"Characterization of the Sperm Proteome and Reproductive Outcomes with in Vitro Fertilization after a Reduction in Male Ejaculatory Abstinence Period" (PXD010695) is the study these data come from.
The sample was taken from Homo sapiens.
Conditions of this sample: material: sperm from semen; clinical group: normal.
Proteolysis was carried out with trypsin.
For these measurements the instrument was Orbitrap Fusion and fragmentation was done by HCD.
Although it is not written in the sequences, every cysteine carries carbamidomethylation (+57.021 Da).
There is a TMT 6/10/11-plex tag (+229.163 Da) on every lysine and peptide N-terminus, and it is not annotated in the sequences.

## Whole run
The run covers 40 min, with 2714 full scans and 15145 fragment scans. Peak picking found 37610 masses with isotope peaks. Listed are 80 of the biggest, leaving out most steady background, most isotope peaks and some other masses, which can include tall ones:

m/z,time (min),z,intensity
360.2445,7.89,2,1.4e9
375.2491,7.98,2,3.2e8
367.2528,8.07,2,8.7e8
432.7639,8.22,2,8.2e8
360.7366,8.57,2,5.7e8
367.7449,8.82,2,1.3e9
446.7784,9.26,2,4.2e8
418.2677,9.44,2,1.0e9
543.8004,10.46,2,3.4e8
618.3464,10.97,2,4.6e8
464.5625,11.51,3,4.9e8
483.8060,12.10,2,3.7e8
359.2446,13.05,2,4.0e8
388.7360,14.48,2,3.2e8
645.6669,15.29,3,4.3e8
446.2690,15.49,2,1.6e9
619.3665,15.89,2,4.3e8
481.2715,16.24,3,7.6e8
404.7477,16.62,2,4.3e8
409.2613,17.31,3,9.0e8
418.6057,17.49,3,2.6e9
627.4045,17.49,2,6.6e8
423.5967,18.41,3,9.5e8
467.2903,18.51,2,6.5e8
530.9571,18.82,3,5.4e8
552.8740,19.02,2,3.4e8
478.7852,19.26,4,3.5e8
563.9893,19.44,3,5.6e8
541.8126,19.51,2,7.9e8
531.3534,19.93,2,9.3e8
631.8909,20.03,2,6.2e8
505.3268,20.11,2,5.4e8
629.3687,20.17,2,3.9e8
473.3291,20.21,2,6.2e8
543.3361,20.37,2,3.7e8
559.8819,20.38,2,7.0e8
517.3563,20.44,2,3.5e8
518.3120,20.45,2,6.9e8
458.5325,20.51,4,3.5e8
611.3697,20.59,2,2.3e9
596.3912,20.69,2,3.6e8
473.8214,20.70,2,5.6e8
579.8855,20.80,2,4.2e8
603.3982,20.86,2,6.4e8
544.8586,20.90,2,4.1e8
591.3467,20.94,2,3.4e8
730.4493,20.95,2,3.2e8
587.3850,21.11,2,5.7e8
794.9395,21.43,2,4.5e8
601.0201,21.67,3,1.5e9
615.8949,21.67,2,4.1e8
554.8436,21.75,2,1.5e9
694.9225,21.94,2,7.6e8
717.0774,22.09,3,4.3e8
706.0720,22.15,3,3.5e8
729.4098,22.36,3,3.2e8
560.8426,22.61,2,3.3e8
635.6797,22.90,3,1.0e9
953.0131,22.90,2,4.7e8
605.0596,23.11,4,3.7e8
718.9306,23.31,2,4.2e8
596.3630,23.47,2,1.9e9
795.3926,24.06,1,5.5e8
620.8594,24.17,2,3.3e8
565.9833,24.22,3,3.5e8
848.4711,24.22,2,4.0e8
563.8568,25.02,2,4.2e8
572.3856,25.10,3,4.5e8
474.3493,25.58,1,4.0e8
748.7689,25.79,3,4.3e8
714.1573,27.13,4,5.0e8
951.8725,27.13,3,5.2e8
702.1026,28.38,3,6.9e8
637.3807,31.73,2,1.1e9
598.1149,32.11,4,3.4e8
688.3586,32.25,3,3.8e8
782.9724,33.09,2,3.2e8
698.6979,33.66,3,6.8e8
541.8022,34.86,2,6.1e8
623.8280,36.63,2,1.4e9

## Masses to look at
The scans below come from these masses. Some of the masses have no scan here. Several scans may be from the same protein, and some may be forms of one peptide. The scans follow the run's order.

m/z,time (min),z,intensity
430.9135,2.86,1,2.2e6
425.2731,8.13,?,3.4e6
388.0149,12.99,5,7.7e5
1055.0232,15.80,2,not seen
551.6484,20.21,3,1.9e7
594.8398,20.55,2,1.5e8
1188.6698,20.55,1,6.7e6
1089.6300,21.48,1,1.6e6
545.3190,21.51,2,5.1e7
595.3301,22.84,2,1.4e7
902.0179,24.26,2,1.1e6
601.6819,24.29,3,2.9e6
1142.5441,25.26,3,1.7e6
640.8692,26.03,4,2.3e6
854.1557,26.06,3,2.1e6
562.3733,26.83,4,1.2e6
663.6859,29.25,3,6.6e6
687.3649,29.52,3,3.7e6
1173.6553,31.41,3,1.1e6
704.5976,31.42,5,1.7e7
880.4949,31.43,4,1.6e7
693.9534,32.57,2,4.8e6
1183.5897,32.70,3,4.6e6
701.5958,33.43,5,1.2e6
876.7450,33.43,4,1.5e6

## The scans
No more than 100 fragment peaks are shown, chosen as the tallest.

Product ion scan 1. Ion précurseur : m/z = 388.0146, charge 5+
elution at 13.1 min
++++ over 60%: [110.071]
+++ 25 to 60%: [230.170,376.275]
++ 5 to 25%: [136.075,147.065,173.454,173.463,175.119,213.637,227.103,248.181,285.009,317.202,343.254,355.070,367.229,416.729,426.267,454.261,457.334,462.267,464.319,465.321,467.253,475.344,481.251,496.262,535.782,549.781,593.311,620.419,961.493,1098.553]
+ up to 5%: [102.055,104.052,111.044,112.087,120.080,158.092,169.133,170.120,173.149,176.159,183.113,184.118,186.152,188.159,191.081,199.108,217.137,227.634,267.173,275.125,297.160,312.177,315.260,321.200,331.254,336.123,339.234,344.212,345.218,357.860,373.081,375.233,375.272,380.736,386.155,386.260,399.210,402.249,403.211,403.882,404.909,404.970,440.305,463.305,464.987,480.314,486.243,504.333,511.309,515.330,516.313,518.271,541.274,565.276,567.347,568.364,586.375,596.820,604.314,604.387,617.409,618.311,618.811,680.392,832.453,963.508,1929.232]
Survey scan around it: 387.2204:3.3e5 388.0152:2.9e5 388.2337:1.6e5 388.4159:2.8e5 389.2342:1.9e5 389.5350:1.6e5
Fragment ions:
- y1+, 376.275
- y2+, 475.344
- y3+, 604.387
- b2++, 267.173
- b5+, 832.453
- b5++, 416.729
- b6+, 961.493
- b6++, 481.251
- b7+, 1098.553
- b7++, 549.781
- b8++, 618.311
- y2-H2O+, 457.334
- y3-H2O+, 586.375
- b2-H2O+, 515.330
- b2-NH3+, 516.313
- immonium E, 102.055
- immonium H, 110.071
- immonium R-NH3, 112.087
- immonium F, 120.080
- whole tag, 230.170
- b8++ M+1, 618.811
Possible identities:
- FRPSDEHHPEVK 0.99
Protein: Phospholysine phosphohistidine inorganic pyrophosphate phosphatase (LHPP, Q9H008)

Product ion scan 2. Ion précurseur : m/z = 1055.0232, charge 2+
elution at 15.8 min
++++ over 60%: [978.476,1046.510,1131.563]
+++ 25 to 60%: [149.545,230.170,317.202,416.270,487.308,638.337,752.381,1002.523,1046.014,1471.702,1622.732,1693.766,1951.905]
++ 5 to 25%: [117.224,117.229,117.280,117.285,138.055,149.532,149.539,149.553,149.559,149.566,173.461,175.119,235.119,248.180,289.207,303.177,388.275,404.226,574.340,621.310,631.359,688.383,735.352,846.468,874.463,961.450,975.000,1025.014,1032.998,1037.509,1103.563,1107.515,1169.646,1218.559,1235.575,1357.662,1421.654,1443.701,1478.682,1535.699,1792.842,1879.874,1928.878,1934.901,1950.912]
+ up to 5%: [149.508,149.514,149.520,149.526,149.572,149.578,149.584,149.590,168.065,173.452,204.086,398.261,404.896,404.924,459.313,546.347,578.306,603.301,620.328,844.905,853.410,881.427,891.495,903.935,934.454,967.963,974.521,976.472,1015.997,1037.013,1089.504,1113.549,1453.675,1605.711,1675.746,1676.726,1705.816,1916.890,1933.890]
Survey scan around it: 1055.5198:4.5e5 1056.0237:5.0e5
Fragment ions:
- y1+, 175.119
- y2+, 303.177
- y3+, 404.226
- y5+, 638.337
- y6+, 752.381
- y7+, 881.427
- y8+, 978.476
- y9+, 1107.515
- y10+, 1235.575
- y11+, 1421.654
- y12+, 1478.682
- y13+, 1535.699
- y14+, 1622.732
- y15+, 1693.766
- y16+, 1792.842
- b1+, 317.202
- b2+, 416.270
- b3+, 487.308
- b4+, 574.340
- b5+, 631.359
- b6+, 688.383
- b7+, 874.463
- b8+, 1002.523
- b9+, 1131.563
- b11+, 1357.662
- b12+, 1471.702
- b14+, 1705.816
- b14++, 853.410
- b15++, 903.935
- b16++, 967.963
- y5-H2O+, 620.328
- y5-NH3+, 621.310
- y6-NH3+, 735.352
- y8-NH3+, 961.450
- y9-H2O+, 1089.504
- y10-NH3+, 1218.559
- y14-NH3+, 1605.711
- y15-H2O+, 1675.746
- b2-H2O+, 398.261
- b9-H2O+, 1113.549
- b14-NH3++, 844.905
- a1+, 289.207
- a2+, 388.275
- a3+, 459.313
- a4+, 546.347
- a7+, 846.468
- a8+, 974.521
- a9+, 1103.563
- a12+, 1443.701
- p-H2O++, 1046.014
- p-NH3++, 1046.510
- PH internal, 235.119
- whole tag, 230.170
Possible identities:
- SVASGGWQEPENPHTQR 0.99
Protein: Dynactin subunit 4 (DCTN4, Q9UJW0)

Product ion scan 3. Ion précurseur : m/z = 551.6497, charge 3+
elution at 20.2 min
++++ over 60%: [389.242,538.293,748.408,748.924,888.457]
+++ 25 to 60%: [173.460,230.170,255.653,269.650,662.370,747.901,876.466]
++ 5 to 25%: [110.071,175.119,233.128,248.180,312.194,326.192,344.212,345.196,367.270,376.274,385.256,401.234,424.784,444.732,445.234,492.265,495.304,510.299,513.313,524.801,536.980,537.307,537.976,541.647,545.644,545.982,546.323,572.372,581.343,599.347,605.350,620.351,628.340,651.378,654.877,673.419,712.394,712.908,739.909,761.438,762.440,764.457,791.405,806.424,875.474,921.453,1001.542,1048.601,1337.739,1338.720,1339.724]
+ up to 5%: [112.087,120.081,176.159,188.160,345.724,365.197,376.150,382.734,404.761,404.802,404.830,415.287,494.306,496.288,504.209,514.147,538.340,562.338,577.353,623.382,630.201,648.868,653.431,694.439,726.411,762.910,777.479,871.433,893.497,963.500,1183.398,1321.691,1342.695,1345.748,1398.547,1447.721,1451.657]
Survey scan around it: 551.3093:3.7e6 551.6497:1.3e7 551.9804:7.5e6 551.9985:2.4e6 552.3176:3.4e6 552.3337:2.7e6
Fragment ions:
- y1+, 175.119
- y4++, 345.724
- y5+, 777.479
- y5++, 389.242
- y7++, 496.288
- y8+, 1048.601
- y8++, 524.801
- y9++, 581.343
- y10++, 654.877
- b1+, 345.196
- b2+, 492.265
- b3+, 605.350
- b4+, 662.370
- b5+, 761.438
- b6+, 876.466
- b7+, 963.500
- b10++, 739.909
- y3-NH3+, 572.372
- y4-NH3+, 673.419
- y6-NH3+, 875.474
- a3+, 577.353
- p-H2O+++, 545.644
- immonium R-NH3, 112.087
- immonium F, 120.081
- whole tag, 230.170
- p-H2O+++ M+1, 545.982
Possible identities:
- DFIGVDSTGKR 0.99
Protein: Translation initiation factor eIF2B subunit gamma (EIF2B3, Q9NR50)
Further peaks fit a co-eluting peptide: GGGHILPYDQPLR (3+, m/z 551.31): b2+ 344.212, y3+ 385.256, b3+ 401.234, y4+ 513.313, b4+ 538.293, y5+ 628.340, b5+ 651.378, b6+ 764.457, y6+ 791.405, y7+ 888.457, y8+ 1001.542

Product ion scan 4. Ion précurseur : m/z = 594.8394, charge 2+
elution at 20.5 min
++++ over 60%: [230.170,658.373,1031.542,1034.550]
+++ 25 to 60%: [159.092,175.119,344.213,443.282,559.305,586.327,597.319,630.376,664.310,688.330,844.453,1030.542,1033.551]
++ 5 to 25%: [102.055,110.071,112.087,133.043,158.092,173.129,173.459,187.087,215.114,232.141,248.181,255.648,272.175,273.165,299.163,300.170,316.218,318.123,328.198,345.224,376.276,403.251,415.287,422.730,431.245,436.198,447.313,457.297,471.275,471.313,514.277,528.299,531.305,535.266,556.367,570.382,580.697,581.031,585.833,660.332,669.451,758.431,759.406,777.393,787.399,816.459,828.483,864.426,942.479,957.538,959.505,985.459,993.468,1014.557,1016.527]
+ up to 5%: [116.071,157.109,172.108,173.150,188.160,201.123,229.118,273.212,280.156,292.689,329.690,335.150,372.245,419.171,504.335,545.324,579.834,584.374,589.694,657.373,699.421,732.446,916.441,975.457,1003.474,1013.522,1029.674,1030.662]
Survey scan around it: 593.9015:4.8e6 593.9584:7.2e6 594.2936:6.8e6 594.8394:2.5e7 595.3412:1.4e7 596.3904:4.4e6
Fragment ions:
- y1+, 175.119
- y2+, 232.141
- y3+, 345.224
- y4+, 531.305
- y5+, 630.376
- y6+, 758.431
- b1+, 344.213
- b2+, 431.245
- b3+, 559.305
- b4+, 658.373
- b5+, 844.453
- b6+, 957.538
- b7+, 1014.557
- y1-H2O+, 157.109
- y1-NH3+, 158.092
- y2-NH3+, 215.114
- y3-NH3+, 328.198
- y4-NH3+, 514.277
- a1+, 316.218
- a2+, 403.251
- a5+, 816.459
- p-H2O++, 585.833
- p-NH3++, 586.327
- immonium R-NH3, 112.087
- immonium W, 159.092
- whole tag, 230.170
Possible identities:
- NSQVWLGR 0.99
Protein: Kallikrein-2 (KLK2, P20151)
Further peaks fit a co-eluting peptide: GPSGCVESLEVTCR (3+, m/z 593.96): y2+ 335.150, y3+ 436.198, b3+ 471.275, b4+ 528.299, y4+ 535.266, y5+ 664.310, b5+ 688.330, y6+ 777.393, b6+ 787.399, y7+ 864.426, b7+ 916.441, y8+ 993.468, b8+ 1003.474

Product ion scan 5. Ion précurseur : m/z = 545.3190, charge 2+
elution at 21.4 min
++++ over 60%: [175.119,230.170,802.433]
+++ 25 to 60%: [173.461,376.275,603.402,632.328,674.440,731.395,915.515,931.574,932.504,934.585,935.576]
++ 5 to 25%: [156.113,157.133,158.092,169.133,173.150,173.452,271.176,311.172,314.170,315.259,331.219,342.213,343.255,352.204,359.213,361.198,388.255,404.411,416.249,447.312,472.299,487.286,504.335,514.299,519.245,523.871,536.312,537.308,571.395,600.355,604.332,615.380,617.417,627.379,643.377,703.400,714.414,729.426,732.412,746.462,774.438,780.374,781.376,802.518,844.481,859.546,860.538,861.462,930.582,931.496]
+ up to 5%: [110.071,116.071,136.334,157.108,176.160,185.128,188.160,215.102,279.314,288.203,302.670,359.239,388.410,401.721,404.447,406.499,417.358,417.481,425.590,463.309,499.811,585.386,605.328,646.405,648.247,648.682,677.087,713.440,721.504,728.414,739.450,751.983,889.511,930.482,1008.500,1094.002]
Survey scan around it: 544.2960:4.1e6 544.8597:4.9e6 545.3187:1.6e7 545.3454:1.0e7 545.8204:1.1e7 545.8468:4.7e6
Fragment ions:
- y1+, 175.119
- y2+, 288.203
- y3+, 359.239
- y5+, 571.395
- b1+, 359.213
- b2+, 519.245
- b3+, 632.328
- b4+, 731.395
- b5+, 802.433
- b6+, 915.515
- y1-H2O+, 157.108
- y1-NH3+, 158.092
- y2-NH3+, 271.176
- y3-NH3+, 342.213
- a1+, 331.219
- a3+, 604.332
- a4+, 703.400
- a5+, 774.438
- p-H2O++, 536.312
- whole tag, 230.170
Possible identities:
- ECLVALR 0.95
Protein: Glutathione S-transferase omega-2 (GSTO2, Q9H4Y5)

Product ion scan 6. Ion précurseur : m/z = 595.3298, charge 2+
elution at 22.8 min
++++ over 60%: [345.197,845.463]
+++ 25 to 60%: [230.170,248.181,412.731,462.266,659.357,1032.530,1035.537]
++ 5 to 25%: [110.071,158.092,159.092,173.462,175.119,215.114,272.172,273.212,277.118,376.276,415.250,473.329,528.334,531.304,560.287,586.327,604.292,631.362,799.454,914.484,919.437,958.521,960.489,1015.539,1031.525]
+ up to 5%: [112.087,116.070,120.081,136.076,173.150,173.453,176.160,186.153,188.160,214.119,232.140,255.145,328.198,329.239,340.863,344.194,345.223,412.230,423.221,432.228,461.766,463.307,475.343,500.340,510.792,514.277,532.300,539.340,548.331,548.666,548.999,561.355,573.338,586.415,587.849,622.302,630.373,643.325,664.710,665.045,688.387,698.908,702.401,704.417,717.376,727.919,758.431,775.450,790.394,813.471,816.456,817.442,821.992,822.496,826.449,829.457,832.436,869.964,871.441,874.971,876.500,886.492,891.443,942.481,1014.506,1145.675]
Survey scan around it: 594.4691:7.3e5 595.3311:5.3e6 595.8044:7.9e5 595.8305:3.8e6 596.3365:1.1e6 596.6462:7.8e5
Compared with scan 4, the neutral mass is about 0.98 Da heavier. Recurring here: scan 4's y1+, y2+, y3+, y4+, y5+ and y6+. Shifted by that mass: that scan's b1+ to 345.197, b2+ to 432.228, b3+ to 560.287, b4+ to 659.357, b6+ to 958.521.
Fragment ions:
- y1+, 175.119
- y2+, 232.140
- y3+, 345.223
- y4+, 531.304
- y5+, 630.373
- y6+, 758.431
- y7+, 845.463
- b1+, 345.197
- b2+, 432.228
- b3+, 560.287
- b4+, 659.357
- b6+, 958.521
- b7+, 1015.539
- y1-NH3+, 158.092
- y2-NH3+, 215.114
- y3-NH3+, 328.198
- y4-NH3+, 514.277
- a4+, 631.362
- p-H2O++, 586.327
- immonium R-NH3, 112.087
- immonium W, 159.092
- whole tag, 230.170
Possible identities:
- N[+0.9840]SQVWLGR 0.99
Protein: Kallikrein-2 (KLK2, P20151)

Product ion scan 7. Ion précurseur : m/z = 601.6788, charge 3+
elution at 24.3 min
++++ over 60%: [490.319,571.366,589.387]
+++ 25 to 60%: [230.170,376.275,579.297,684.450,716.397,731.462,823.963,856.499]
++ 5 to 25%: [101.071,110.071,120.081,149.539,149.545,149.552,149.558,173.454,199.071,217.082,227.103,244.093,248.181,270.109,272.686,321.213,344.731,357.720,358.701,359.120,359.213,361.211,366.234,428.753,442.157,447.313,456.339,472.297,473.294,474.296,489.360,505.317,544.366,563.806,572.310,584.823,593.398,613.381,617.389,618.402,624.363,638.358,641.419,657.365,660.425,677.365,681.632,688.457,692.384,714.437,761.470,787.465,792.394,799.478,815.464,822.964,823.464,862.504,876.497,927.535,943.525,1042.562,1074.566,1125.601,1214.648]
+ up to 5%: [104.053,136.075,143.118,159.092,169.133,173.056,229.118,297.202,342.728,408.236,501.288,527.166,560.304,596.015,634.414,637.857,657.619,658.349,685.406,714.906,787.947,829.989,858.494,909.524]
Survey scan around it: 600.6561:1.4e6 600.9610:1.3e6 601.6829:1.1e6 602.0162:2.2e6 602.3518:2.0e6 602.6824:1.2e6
Fragment ions:
- y1+, 376.275
- y2+, 490.319
- y3+, 589.387
- y4+, 660.425
- y5+, 761.470
- y6+, 876.497
- b1+, 359.213
- b2+, 472.297
- b3+, 571.366
- b4+, 684.450
- b5+, 799.478
- b6+, 856.499
- b7+, 927.535
- b8+, 1042.562
- b10+, 1214.648
- y2-NH3+, 473.294
- y6-H2O+, 858.494
- y11-H2O++, 657.365
- b7-H2O+, 909.524
- b9-H2O+, 1125.601
- N[+0.9840]G internal, 173.056
- DT-H2O internal, 199.071
- DT internal, 217.082
- LN[+0.9840] internal, 229.118
- N[+0.9840]GA internal, 244.093
- N[+0.9840]GAD internal, 359.120
- whole tag, 230.170
Possible identities:
- ELVLN[+0.9840]GADTAVNK 0.99
Protein: Probable E3 ubiquitin-protein ligase HERC4 (HERC4, Q5GLZ8)

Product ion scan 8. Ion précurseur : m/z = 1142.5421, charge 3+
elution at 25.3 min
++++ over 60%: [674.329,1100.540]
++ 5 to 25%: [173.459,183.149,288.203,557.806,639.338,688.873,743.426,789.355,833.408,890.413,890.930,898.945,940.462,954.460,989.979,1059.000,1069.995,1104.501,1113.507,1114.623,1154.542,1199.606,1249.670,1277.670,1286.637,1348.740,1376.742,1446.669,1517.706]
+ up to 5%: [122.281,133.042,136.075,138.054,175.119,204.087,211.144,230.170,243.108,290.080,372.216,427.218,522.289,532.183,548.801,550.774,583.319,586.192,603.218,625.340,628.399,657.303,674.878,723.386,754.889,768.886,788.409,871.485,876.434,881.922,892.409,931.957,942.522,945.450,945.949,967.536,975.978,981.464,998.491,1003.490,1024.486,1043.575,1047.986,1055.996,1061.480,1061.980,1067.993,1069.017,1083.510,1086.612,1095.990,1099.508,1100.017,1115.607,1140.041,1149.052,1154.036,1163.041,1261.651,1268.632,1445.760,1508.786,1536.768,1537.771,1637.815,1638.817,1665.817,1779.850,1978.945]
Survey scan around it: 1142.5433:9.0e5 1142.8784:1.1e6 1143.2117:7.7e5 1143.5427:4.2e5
Fragment ions:
- y1+, 175.119
- y2+, 288.203
- y5+, 674.329
- y6+, 789.355
- y7+, 890.413
- y8+, 1003.490
- y9+, 1100.540
- y9++, 550.774
- y10+, 1199.606
- y11+, 1286.637
- y12+, 1446.669
- y13+, 1517.706
- b3+, 628.399
- b4+, 743.426
- b4++, 372.216
- b5+, 871.485
- b6+, 942.522
- b7+, 1043.575
- b7++, 522.289
- b8++, 557.806
- b9+, 1277.670
- b9++, 639.338
- b10+, 1376.742
- b10++, 688.873
- b11+, 1536.768
- b11++, 768.886
- b12+, 1665.817
- b12++, 833.408
- b13+, 1779.850
- b14++, 954.460
- b15+, 1978.945
- b15++, 989.979
- b16++, 1069.995
- b17++, 1113.507
- b18++, 1163.041
- y5-NH3+, 657.303
- y9-NH3+, 1083.510
- y11-H2O+, 1268.632
- b8-H2O++, 548.801
- b13-NH3++, 881.922
- b14-H2O++, 945.450
- b14-NH3++, 945.949
- b15-NH3++, 981.464
- b16-NH3++, 1061.480
- b17-H2O++, 1104.501
- b18-H2O++, 1154.036
- a9+, 1249.670
- a10+, 1348.740
- a12+, 1637.815
- PI-CO internal, 183.149
- PI internal, 211.144
- NQ internal, 243.108
- CE internal, 290.080
- PITD internal, 427.218
- CENQ internal, 532.183
- immonium C(cam), 133.042
- immonium Y, 136.075
- whole tag, 230.170
- b16-NH3++ M+1, 1061.980
- b18-H2O++ M+1, 1154.542
- b11+ M+1, 1537.771
- a12+ M+1, 1638.817
Possible identities:
- RLEDQATAYVCENQACSVPITDPCELR with an M+1 precursor 0.99
Protein: Spermatogenesis-associated protein 20 (SPATA20, Q8TB22)

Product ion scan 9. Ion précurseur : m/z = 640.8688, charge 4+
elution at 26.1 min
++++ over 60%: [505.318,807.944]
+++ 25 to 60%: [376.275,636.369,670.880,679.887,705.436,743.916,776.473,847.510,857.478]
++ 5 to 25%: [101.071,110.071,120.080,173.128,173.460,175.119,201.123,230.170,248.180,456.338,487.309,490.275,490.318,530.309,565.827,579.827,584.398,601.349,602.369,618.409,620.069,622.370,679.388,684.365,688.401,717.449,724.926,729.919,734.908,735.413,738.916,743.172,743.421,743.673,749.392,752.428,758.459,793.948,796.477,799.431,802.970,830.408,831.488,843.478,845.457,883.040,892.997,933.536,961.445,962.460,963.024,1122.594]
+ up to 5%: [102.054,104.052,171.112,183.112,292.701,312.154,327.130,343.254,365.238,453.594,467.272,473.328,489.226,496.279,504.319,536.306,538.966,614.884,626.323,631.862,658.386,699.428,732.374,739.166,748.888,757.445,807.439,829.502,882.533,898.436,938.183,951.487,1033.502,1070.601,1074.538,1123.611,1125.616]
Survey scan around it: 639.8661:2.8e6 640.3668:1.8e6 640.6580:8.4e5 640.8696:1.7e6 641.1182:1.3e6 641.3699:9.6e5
Fragment ions:
- y1+, 376.275
- y2+, 505.318
- y3+, 618.409
- y4+, 705.436
- y5+, 776.473
- y6+, 847.510
- b1+, 343.254
- b2+, 456.338
- b3+, 584.398
- b5+, 796.477
- b6+, 933.536
- b6++, 467.272
- b8++, 579.827
- b9++, 636.369
- b10++, 679.887
- b11++, 743.916
- b12++, 807.944
- b13++, 857.478
- b14++, 892.997
- y2-H2O+, 487.309
- y5-H2O+, 758.459
- y6-H2O+, 829.502
- b10-H2O++, 670.880
- b11-H2O++, 734.908
- b12-NH3++, 799.431
- b16-H2O++, 963.024
- VA internal, 171.112
- IS-CO internal, 173.128
- IS-H2O internal, 183.112
- IS internal, 201.123
- immonium Q, 101.071
- immonium E, 102.054
- immonium H, 110.071
- whole tag, 230.170
- b11-H2O++ M+1, 735.413
Possible identities:
- LIQPDHPQISQQVAASLEK 0.99
Protein: Probable E3 ubiquitin-protein ligase HERC4 (HERC4, Q5GLZ8)

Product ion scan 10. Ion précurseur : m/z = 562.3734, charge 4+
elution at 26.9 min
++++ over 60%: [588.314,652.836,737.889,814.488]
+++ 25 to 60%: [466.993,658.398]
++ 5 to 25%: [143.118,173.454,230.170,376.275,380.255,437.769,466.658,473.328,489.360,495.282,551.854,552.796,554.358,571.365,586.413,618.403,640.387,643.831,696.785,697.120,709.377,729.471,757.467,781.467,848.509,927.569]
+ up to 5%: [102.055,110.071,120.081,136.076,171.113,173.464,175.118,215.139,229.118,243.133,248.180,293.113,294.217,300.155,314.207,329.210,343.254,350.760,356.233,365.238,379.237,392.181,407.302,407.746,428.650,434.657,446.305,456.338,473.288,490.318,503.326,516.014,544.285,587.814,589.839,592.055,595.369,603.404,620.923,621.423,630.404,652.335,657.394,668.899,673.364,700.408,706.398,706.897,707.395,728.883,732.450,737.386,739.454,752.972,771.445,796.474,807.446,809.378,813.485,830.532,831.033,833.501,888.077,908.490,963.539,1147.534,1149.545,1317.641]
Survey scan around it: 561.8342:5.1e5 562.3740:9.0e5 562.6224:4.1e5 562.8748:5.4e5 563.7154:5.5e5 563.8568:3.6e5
Fragment ions:
- y1+, 376.275
- y2+, 473.328
- y3+, 586.413
- y5+, 848.509
- y6+, 963.539
- y10++, 830.532
- b1++, 294.217
- b2++, 350.760
- b3++, 407.302
- b5+++, 428.650
- b6+++, 466.993
- b7+++, 516.014
- b8++, 831.033
- b8+++, 554.358
- b9+++, 592.055
- immonium F, 120.081
- whole tag, 230.170
Possible identities:
- KIIIKN[+0.9840]FDIPK 0.85
Protein: Prolactin-inducible protein (PIP, P12273)

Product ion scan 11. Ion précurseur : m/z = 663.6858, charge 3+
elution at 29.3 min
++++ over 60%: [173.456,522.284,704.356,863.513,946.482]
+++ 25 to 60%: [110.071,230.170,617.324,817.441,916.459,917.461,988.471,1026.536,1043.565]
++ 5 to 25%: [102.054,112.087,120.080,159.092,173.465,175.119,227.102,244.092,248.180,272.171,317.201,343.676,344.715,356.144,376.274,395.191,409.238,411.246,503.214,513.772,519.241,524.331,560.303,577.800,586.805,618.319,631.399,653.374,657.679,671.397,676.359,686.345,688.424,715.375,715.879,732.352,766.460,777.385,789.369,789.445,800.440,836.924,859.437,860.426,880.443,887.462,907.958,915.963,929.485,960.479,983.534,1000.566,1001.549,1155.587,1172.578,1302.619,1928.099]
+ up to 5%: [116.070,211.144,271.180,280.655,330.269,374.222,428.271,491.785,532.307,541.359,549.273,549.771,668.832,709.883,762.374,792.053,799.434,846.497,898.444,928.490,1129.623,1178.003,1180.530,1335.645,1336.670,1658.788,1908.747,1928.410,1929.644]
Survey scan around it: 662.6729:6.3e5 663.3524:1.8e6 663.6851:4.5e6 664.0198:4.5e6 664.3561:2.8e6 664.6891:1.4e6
Fragment ions:
- y1+, 175.119
- y2+, 272.171
- y3+, 428.271
- y4+, 541.359
- y4++, 271.180
- y5+, 688.424
- y5++, 344.715
- y6++, 409.238
- y8+, 1043.565
- y8++, 522.284
- y9++, 586.805
- y12++, 715.375
- y14++, 836.924
- b1+, 317.201
- b2+, 374.222
- b3+, 560.303
- b4+, 617.324
- b5+, 704.356
- b6+, 817.441
- b7+, 946.482
- b9+, 1172.578
- b13++, 859.437
- b14++, 907.958
- y3-NH3+, 411.246
- y4-NH3+, 524.331
- y5-NH3+, 671.397
- y6-NH3+, 800.440
- y7-NH3+, 929.485
- y8-NH3+, 1026.536
- y8-NH3++, 513.772
- y9-NH3+, 1155.587
- y9-H2O++, 577.800
- b5-H2O+, 686.345
- b6-H2O+, 799.434
- a3+, 532.307
- a5+, 676.359
- a6+, 789.445
- p-H2O+++, 657.679
- EP internal, 227.102
- EPE internal, 356.144
- PEEF internal, 503.214
- EEFL internal, 519.241
- immonium E, 102.054
- immonium R-NH3, 112.087
- immonium F, 120.080
- immonium W, 159.092
- whole tag, 230.170
- y12++ M+1, 715.879
Possible identities:
- SGWGSIEPEEFLRPR 0.99
Protein: Kallikrein-2 (KLK2, P20151)

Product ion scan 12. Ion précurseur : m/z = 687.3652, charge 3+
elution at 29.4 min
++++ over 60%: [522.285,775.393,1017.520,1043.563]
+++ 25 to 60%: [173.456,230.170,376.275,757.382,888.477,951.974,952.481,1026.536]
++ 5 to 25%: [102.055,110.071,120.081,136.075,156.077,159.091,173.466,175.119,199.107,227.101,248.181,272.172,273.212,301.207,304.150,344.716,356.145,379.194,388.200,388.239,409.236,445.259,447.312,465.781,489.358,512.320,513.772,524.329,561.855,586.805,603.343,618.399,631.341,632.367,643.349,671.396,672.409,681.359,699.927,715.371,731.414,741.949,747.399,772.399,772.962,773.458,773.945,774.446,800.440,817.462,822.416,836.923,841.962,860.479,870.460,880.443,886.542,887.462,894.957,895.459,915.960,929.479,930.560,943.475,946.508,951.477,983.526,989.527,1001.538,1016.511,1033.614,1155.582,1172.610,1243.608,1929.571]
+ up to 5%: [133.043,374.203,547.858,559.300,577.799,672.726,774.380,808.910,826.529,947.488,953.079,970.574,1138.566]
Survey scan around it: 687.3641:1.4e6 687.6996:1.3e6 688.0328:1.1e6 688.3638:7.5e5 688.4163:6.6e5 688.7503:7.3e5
Compared with scan 11, the neutral mass is about 71.04 Da heavier. The peaks in common include that scan's y2+, y5++, y6++, y8+, y8++, y9++, y12++ and y14++. Moved by the same mass: scan 11's b1+ to 388.239 (b2+ here), b2+ to 445.259 (b3+ here), b3+ to 631.341 (b4+ here), b5+ to 775.393 (b6+ here), b6+ to 888.477 (b7+ here).
Fragment ions:
- y1+, 175.119
- y2+, 272.172
- y5++, 344.716
- y6+, 817.462
- y6++, 409.236
- y7+, 946.508
- y8+, 1043.563
- y8++, 522.285
- y9+, 1172.610
- y9++, 586.805
- y10++, 643.349
- y12++, 715.371
- y14++, 836.923
- y15++, 880.443
- b1+, 301.207
- b2+, 388.239
- b3+, 445.259
- b4+, 631.341
- b6+, 775.393
- b7+, 888.477
- b8+, 1017.520
- b10+, 1243.608
- b14++, 894.957
- b15++, 943.475
- y4-NH3+, 524.329
- y5-NH3+, 671.396
- y6-NH3+, 800.440
- y7-NH3+, 929.479
- y8-NH3+, 1026.536
- y8-NH3++, 513.772
- y9-NH3+, 1155.582
- y9-H2O++, 577.799
- b6-H2O+, 757.382
- b7-H2O+, 870.460
- a1+, 273.212
- a4+, 603.343
- a6+, 747.399
- a7+, 860.479
- a8+, 989.527
- p-H2O+++, 681.359
- EP-CO internal, 199.107
- EP internal, 227.101
- EPE internal, 356.145
- PEEFLR internal, 772.399
- immonium E, 102.055
- immonium F, 120.081
- immonium W, 159.091
- whole tag, 230.170
- b14++ M+1, 895.459
Possible identities:
- ASGWGSIEPEEFLRPR 0.99
Protein: Kallikrein-2 (KLK2, P20151)

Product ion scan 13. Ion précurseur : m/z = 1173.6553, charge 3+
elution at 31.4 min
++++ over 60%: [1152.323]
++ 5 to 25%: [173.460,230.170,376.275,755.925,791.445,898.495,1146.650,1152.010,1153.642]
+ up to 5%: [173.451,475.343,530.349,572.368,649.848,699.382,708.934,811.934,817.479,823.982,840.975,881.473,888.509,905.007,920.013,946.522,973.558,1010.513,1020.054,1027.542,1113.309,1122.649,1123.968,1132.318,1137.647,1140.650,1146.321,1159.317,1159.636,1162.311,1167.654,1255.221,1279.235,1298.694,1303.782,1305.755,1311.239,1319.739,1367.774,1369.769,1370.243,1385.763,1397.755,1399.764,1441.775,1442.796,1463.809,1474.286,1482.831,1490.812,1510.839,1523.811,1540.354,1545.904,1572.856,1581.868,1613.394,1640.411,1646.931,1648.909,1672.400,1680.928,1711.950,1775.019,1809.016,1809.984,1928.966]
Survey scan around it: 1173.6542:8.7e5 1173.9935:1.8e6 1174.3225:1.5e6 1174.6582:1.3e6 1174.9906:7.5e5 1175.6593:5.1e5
Fragment ions:
- y1+, 376.275
- y2+, 475.343
- y5+, 881.473
- y6+, 1010.513
- y7+, 1367.774
- y11++, 920.013
- y16++, 1146.650
- y19++, 1311.239
- y22++, 1474.286
- b3+, 572.368
- b6+, 898.495
- b7+, 1027.542
- b10+, 1298.694
- b10++, 649.848
- b11+, 1397.755
- b11++, 699.382
- b12+, 1510.839
- b12++, 755.925
- b13+, 1581.868
- b13++, 791.445
- b14+, 1680.928
- b14++, 840.975
- b15+, 1809.016
- b15++, 905.007
- b17++, 1020.054
- b19++, 1255.221
- b20++, 1319.739
- b21++, 1399.764
- y5-CH4SO+, 817.479
- y7-CH4SO+, 1303.782
- y8-NH3+, 1463.809
- y9-CH4SO+, 1545.904
- y11-CH4SO+, 1775.019
- y16-H2O++, 1137.647
- y19-CH4SO++, 1279.235
- b16-H2O++, 946.522
- a11+, 1369.769
- p-CH4SO+++, 1152.323
- p-H2O+++, 1167.654
- whole tag, 230.170
Possible identities:
- SVRPNDEVTAVLAVQTELKECM[+15.9949]VVK 0.99
Protein: Prolactin-inducible protein (PIP, P12273)

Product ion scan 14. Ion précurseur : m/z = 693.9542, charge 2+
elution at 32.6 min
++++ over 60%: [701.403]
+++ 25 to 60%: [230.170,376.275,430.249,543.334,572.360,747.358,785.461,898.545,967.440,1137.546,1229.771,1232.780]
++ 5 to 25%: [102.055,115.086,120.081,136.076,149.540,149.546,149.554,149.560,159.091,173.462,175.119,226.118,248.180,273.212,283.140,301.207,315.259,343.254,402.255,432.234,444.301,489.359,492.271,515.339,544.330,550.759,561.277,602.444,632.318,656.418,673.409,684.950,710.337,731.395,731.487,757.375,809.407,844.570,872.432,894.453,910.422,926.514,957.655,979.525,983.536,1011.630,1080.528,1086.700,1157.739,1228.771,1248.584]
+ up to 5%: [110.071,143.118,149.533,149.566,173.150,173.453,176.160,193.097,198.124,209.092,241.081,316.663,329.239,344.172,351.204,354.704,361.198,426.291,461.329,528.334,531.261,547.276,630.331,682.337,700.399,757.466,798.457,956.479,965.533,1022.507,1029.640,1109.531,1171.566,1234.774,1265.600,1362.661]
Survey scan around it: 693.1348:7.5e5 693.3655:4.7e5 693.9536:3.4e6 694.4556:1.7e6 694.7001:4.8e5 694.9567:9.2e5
Fragment ions:
- y1+, 376.275
- y2+, 489.359
- y3+, 602.444
- y4+, 731.487
- y5+, 844.570
- y6+, 957.655
- y7+, 1086.700
- b1+, 301.207
- b2+, 430.249
- b3+, 543.334
- b4+, 656.418
- b5+, 785.461
- b6+, 898.545
- b7+, 1011.630
- a1+, 273.212
- a2+, 402.255
- a3+, 515.339
- a5+, 757.466
- p-H2O++, 684.950
- immonium E, 102.055
- whole tag, 230.170
Possible identities:
- AELLEIIK 0.99
Protein: Putative pre-mRNA-splicing factor ATP-dependent RNA helicase DHX32 (DHX32, Q7L7V1)

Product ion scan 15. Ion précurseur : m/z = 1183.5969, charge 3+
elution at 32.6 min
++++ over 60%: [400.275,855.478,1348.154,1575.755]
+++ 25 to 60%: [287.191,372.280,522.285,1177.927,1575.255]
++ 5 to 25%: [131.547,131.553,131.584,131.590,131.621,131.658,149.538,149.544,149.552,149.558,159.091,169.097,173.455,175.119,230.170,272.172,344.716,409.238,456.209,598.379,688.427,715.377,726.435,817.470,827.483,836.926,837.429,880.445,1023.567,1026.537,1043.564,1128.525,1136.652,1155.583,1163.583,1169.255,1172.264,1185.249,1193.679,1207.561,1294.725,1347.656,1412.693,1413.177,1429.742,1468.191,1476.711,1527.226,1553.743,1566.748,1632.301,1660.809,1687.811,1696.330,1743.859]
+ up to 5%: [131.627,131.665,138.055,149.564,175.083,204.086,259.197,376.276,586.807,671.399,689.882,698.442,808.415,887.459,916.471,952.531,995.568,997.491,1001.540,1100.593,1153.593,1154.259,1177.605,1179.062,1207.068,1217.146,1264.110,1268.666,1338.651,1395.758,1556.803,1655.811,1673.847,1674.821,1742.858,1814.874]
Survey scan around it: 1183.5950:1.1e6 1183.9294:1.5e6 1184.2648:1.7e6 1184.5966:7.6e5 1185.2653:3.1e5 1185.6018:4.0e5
Relative to scan 12, this peptide measures about 1488.70 Da heavier. The peaks in common include that scan's y6+, y6++, y8+, y8++, y9++, y12++, y14++ and y15++.
Fragment ions:
- y1+, 175.119
- y2+, 272.172
- y5+, 688.427
- y5++, 344.716
- y6+, 817.470
- y6++, 409.238
- y8+, 1043.564
- y8++, 522.285
- y9++, 586.807
- y12+, 1429.742
- y12++, 715.377
- y13++, 808.415
- y14++, 836.926
- y15++, 880.445
- y17++, 997.491
- y21++, 1207.068
- y24++, 1347.656
- y28++, 1575.255
- b1+, 287.191
- b2+, 400.275
- b4+, 598.379
- b5+, 726.435
- b6+, 855.478
- b7+, 952.531
- b8+, 1023.567
- b9+, 1136.652
- b10+, 1193.679
- b11+, 1294.725
- b12+, 1395.758
- y5-NH3+, 671.399
- y8-NH3+, 1026.537
- y9-NH3+, 1155.583
- y10-NH3+, 1268.666
- y14-NH3+, 1655.811
- y15-NH3+, 1742.858
- y24-H2O++, 1338.651
- y28-NH3++, 1566.748
- a1+, 259.197
- a2+, 372.280
- a5+, 698.442
- a6+, 827.483
- a8+, 995.568
- p-NH3+++, 1177.927
- PA internal, 169.097
- PTQE internal, 456.209
- immonium W, 159.091
- whole tag, 230.170
- y14++ M+1, 837.429
- y21++ M+1, 1207.561
- y15-NH3+ M+1, 1743.859
Possible identities:
- GLPTQEPALGTTCYASGWGSIEPEEFLRPR 0.99
Protein: Kallikrein-2 (KLK2, P20151)

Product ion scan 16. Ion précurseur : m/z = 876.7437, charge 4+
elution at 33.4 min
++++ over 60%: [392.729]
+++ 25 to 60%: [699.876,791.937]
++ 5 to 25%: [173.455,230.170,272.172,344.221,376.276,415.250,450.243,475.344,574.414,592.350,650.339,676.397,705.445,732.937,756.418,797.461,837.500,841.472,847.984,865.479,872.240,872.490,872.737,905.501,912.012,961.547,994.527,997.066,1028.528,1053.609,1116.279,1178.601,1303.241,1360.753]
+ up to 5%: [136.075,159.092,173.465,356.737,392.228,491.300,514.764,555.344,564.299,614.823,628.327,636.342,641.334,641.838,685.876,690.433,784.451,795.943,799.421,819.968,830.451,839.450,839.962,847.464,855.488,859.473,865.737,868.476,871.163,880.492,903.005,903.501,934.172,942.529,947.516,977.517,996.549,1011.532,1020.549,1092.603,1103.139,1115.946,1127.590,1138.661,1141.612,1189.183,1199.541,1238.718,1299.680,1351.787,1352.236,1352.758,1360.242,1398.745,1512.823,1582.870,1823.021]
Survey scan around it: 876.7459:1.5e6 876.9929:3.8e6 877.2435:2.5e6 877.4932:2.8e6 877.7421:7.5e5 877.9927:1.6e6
Fragment ions:
- y1+, 376.276
- y2+, 475.344
- y3+, 574.414
- y5+, 865.479
- y6+, 994.527
- y7+, 1351.787
- y7++, 676.397
- y8++, 732.937
- y9++, 797.461
- y10++, 847.984
- y11+, 1823.021
- y11++, 912.012
- y12++, 961.547
- y13++, 997.066
- y14++, 1053.609
- y15++, 1103.139
- y16++, 1138.661
- y17++, 1189.183
- y18++, 1238.718
- y19++, 1303.241
- y20++, 1360.753
- b5+, 784.451
- b5++, 392.729
- b6++, 450.243
- b7+, 1028.528
- b7++, 514.764
- b8+, 1127.590
- b8++, 564.299
- b9++, 614.823
- b10+, 1299.680
- b10++, 650.339
- b11+, 1398.745
- b11++, 699.876
- b12++, 756.418
- b13+, 1582.870
- b13++, 791.937
- b14++, 841.472
- b15++, 905.501
- b17++, 1020.549
- b20+++, 880.492
- b22+++, 977.517
- y11-H2O++, 903.005
- y11-NH3++, 903.501
- y20-NH3++, 1352.236
- b3-NH3+, 555.344
- b10-H2O++, 641.334
- b16-NH3++, 947.516
- b17-H2O++, 1011.532
- p-H2O++++, 872.240
- p-NH3++++, 872.490
- whole tag, 230.170
- b10-H2O++ M+1, 641.838
- p-NH3++++ M+1, 872.737
Possible identities:
- SVRPN[+0.9840]DEVTAVLAVQTELKECMVVK 0.98
Protein: Prolactin-inducible protein (PIP, P12273)

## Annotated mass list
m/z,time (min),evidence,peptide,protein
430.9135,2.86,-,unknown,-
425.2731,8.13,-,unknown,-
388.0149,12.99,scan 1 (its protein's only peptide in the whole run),FRPSDEHHPEVK,LHPP (rests on one peptide)
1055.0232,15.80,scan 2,SVASGGWQEPENPHTQR,DCTN4
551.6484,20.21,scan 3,DFIGVDSTGKR,EIF2B3
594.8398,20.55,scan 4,NSQVWLGR,KLK2
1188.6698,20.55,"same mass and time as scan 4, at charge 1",NSQVWLGR,KLK2
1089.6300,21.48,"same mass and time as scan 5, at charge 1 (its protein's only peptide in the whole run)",ECLVALR,GSTO2 (rests on one peptide)
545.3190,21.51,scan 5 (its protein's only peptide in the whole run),ECLVALR,GSTO2 (rests on one peptide)
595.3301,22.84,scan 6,N[+0.9840]SQVWLGR,KLK2
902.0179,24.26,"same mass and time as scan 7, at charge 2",ELVLN[+0.9840]GADTAVNK,HERC4
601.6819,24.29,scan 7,ELVLN[+0.9840]GADTAVNK,HERC4
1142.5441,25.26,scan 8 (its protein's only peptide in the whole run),RLEDQATAYVCENQACSVPITDPCELR with an M+1 precursor,SPATA20 (rests on one peptide)
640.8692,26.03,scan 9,LIQPDHPQISQQVAASLEK,HERC4
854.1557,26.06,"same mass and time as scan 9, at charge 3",LIQPDHPQISQQVAASLEK,HERC4
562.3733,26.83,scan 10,KIIIKN[+0.9840]FDIPK,PIP
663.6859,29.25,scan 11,SGWGSIEPEEFLRPR,KLK2
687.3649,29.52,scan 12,ASGWGSIEPEEFLRPR,KLK2
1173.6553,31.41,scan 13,SVRPNDEVTAVLAVQTELKECM[+15.9949]VVK,PIP
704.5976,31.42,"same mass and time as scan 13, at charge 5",SVRPNDEVTAVLAVQTELKECM[+15.9949]VVK,PIP
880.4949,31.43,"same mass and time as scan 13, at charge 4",SVRPNDEVTAVLAVQTELKECM[+15.9949]VVK,PIP
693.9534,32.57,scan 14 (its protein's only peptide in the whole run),AELLEIIK,DHX32 (rests on one peptide)
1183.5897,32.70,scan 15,GLPTQEPALGTTCYASGWGSIEPEEFLRPR,KLK2
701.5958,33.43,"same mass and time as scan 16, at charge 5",SVRPN[+0.9840]DEVTAVLAVQTELKECMVVK,PIP
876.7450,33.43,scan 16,SVRPN[+0.9840]DEVTAVLAVQTELKECMVVK,PIP

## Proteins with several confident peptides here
- Scans 4, 6, 11, 12 and 15: 4 peptides of Kallikrein-2 (KLK2, P20151). These scans cover residues 70-77 and 140-169 of its 261 residues.
- Scans 7 and 9: 2 peptides of Probable E3 ubiquitin-protein ligase HERC4 (HERC4, Q5GLZ8). These scans cover residues 470-488 and 878-890 of its 1057 residues.
- Scans 10, 13 and 16: 2 peptides of Prolactin-inducible protein (PIP, P12273). These scans cover residues 34-69 of its 146 residues.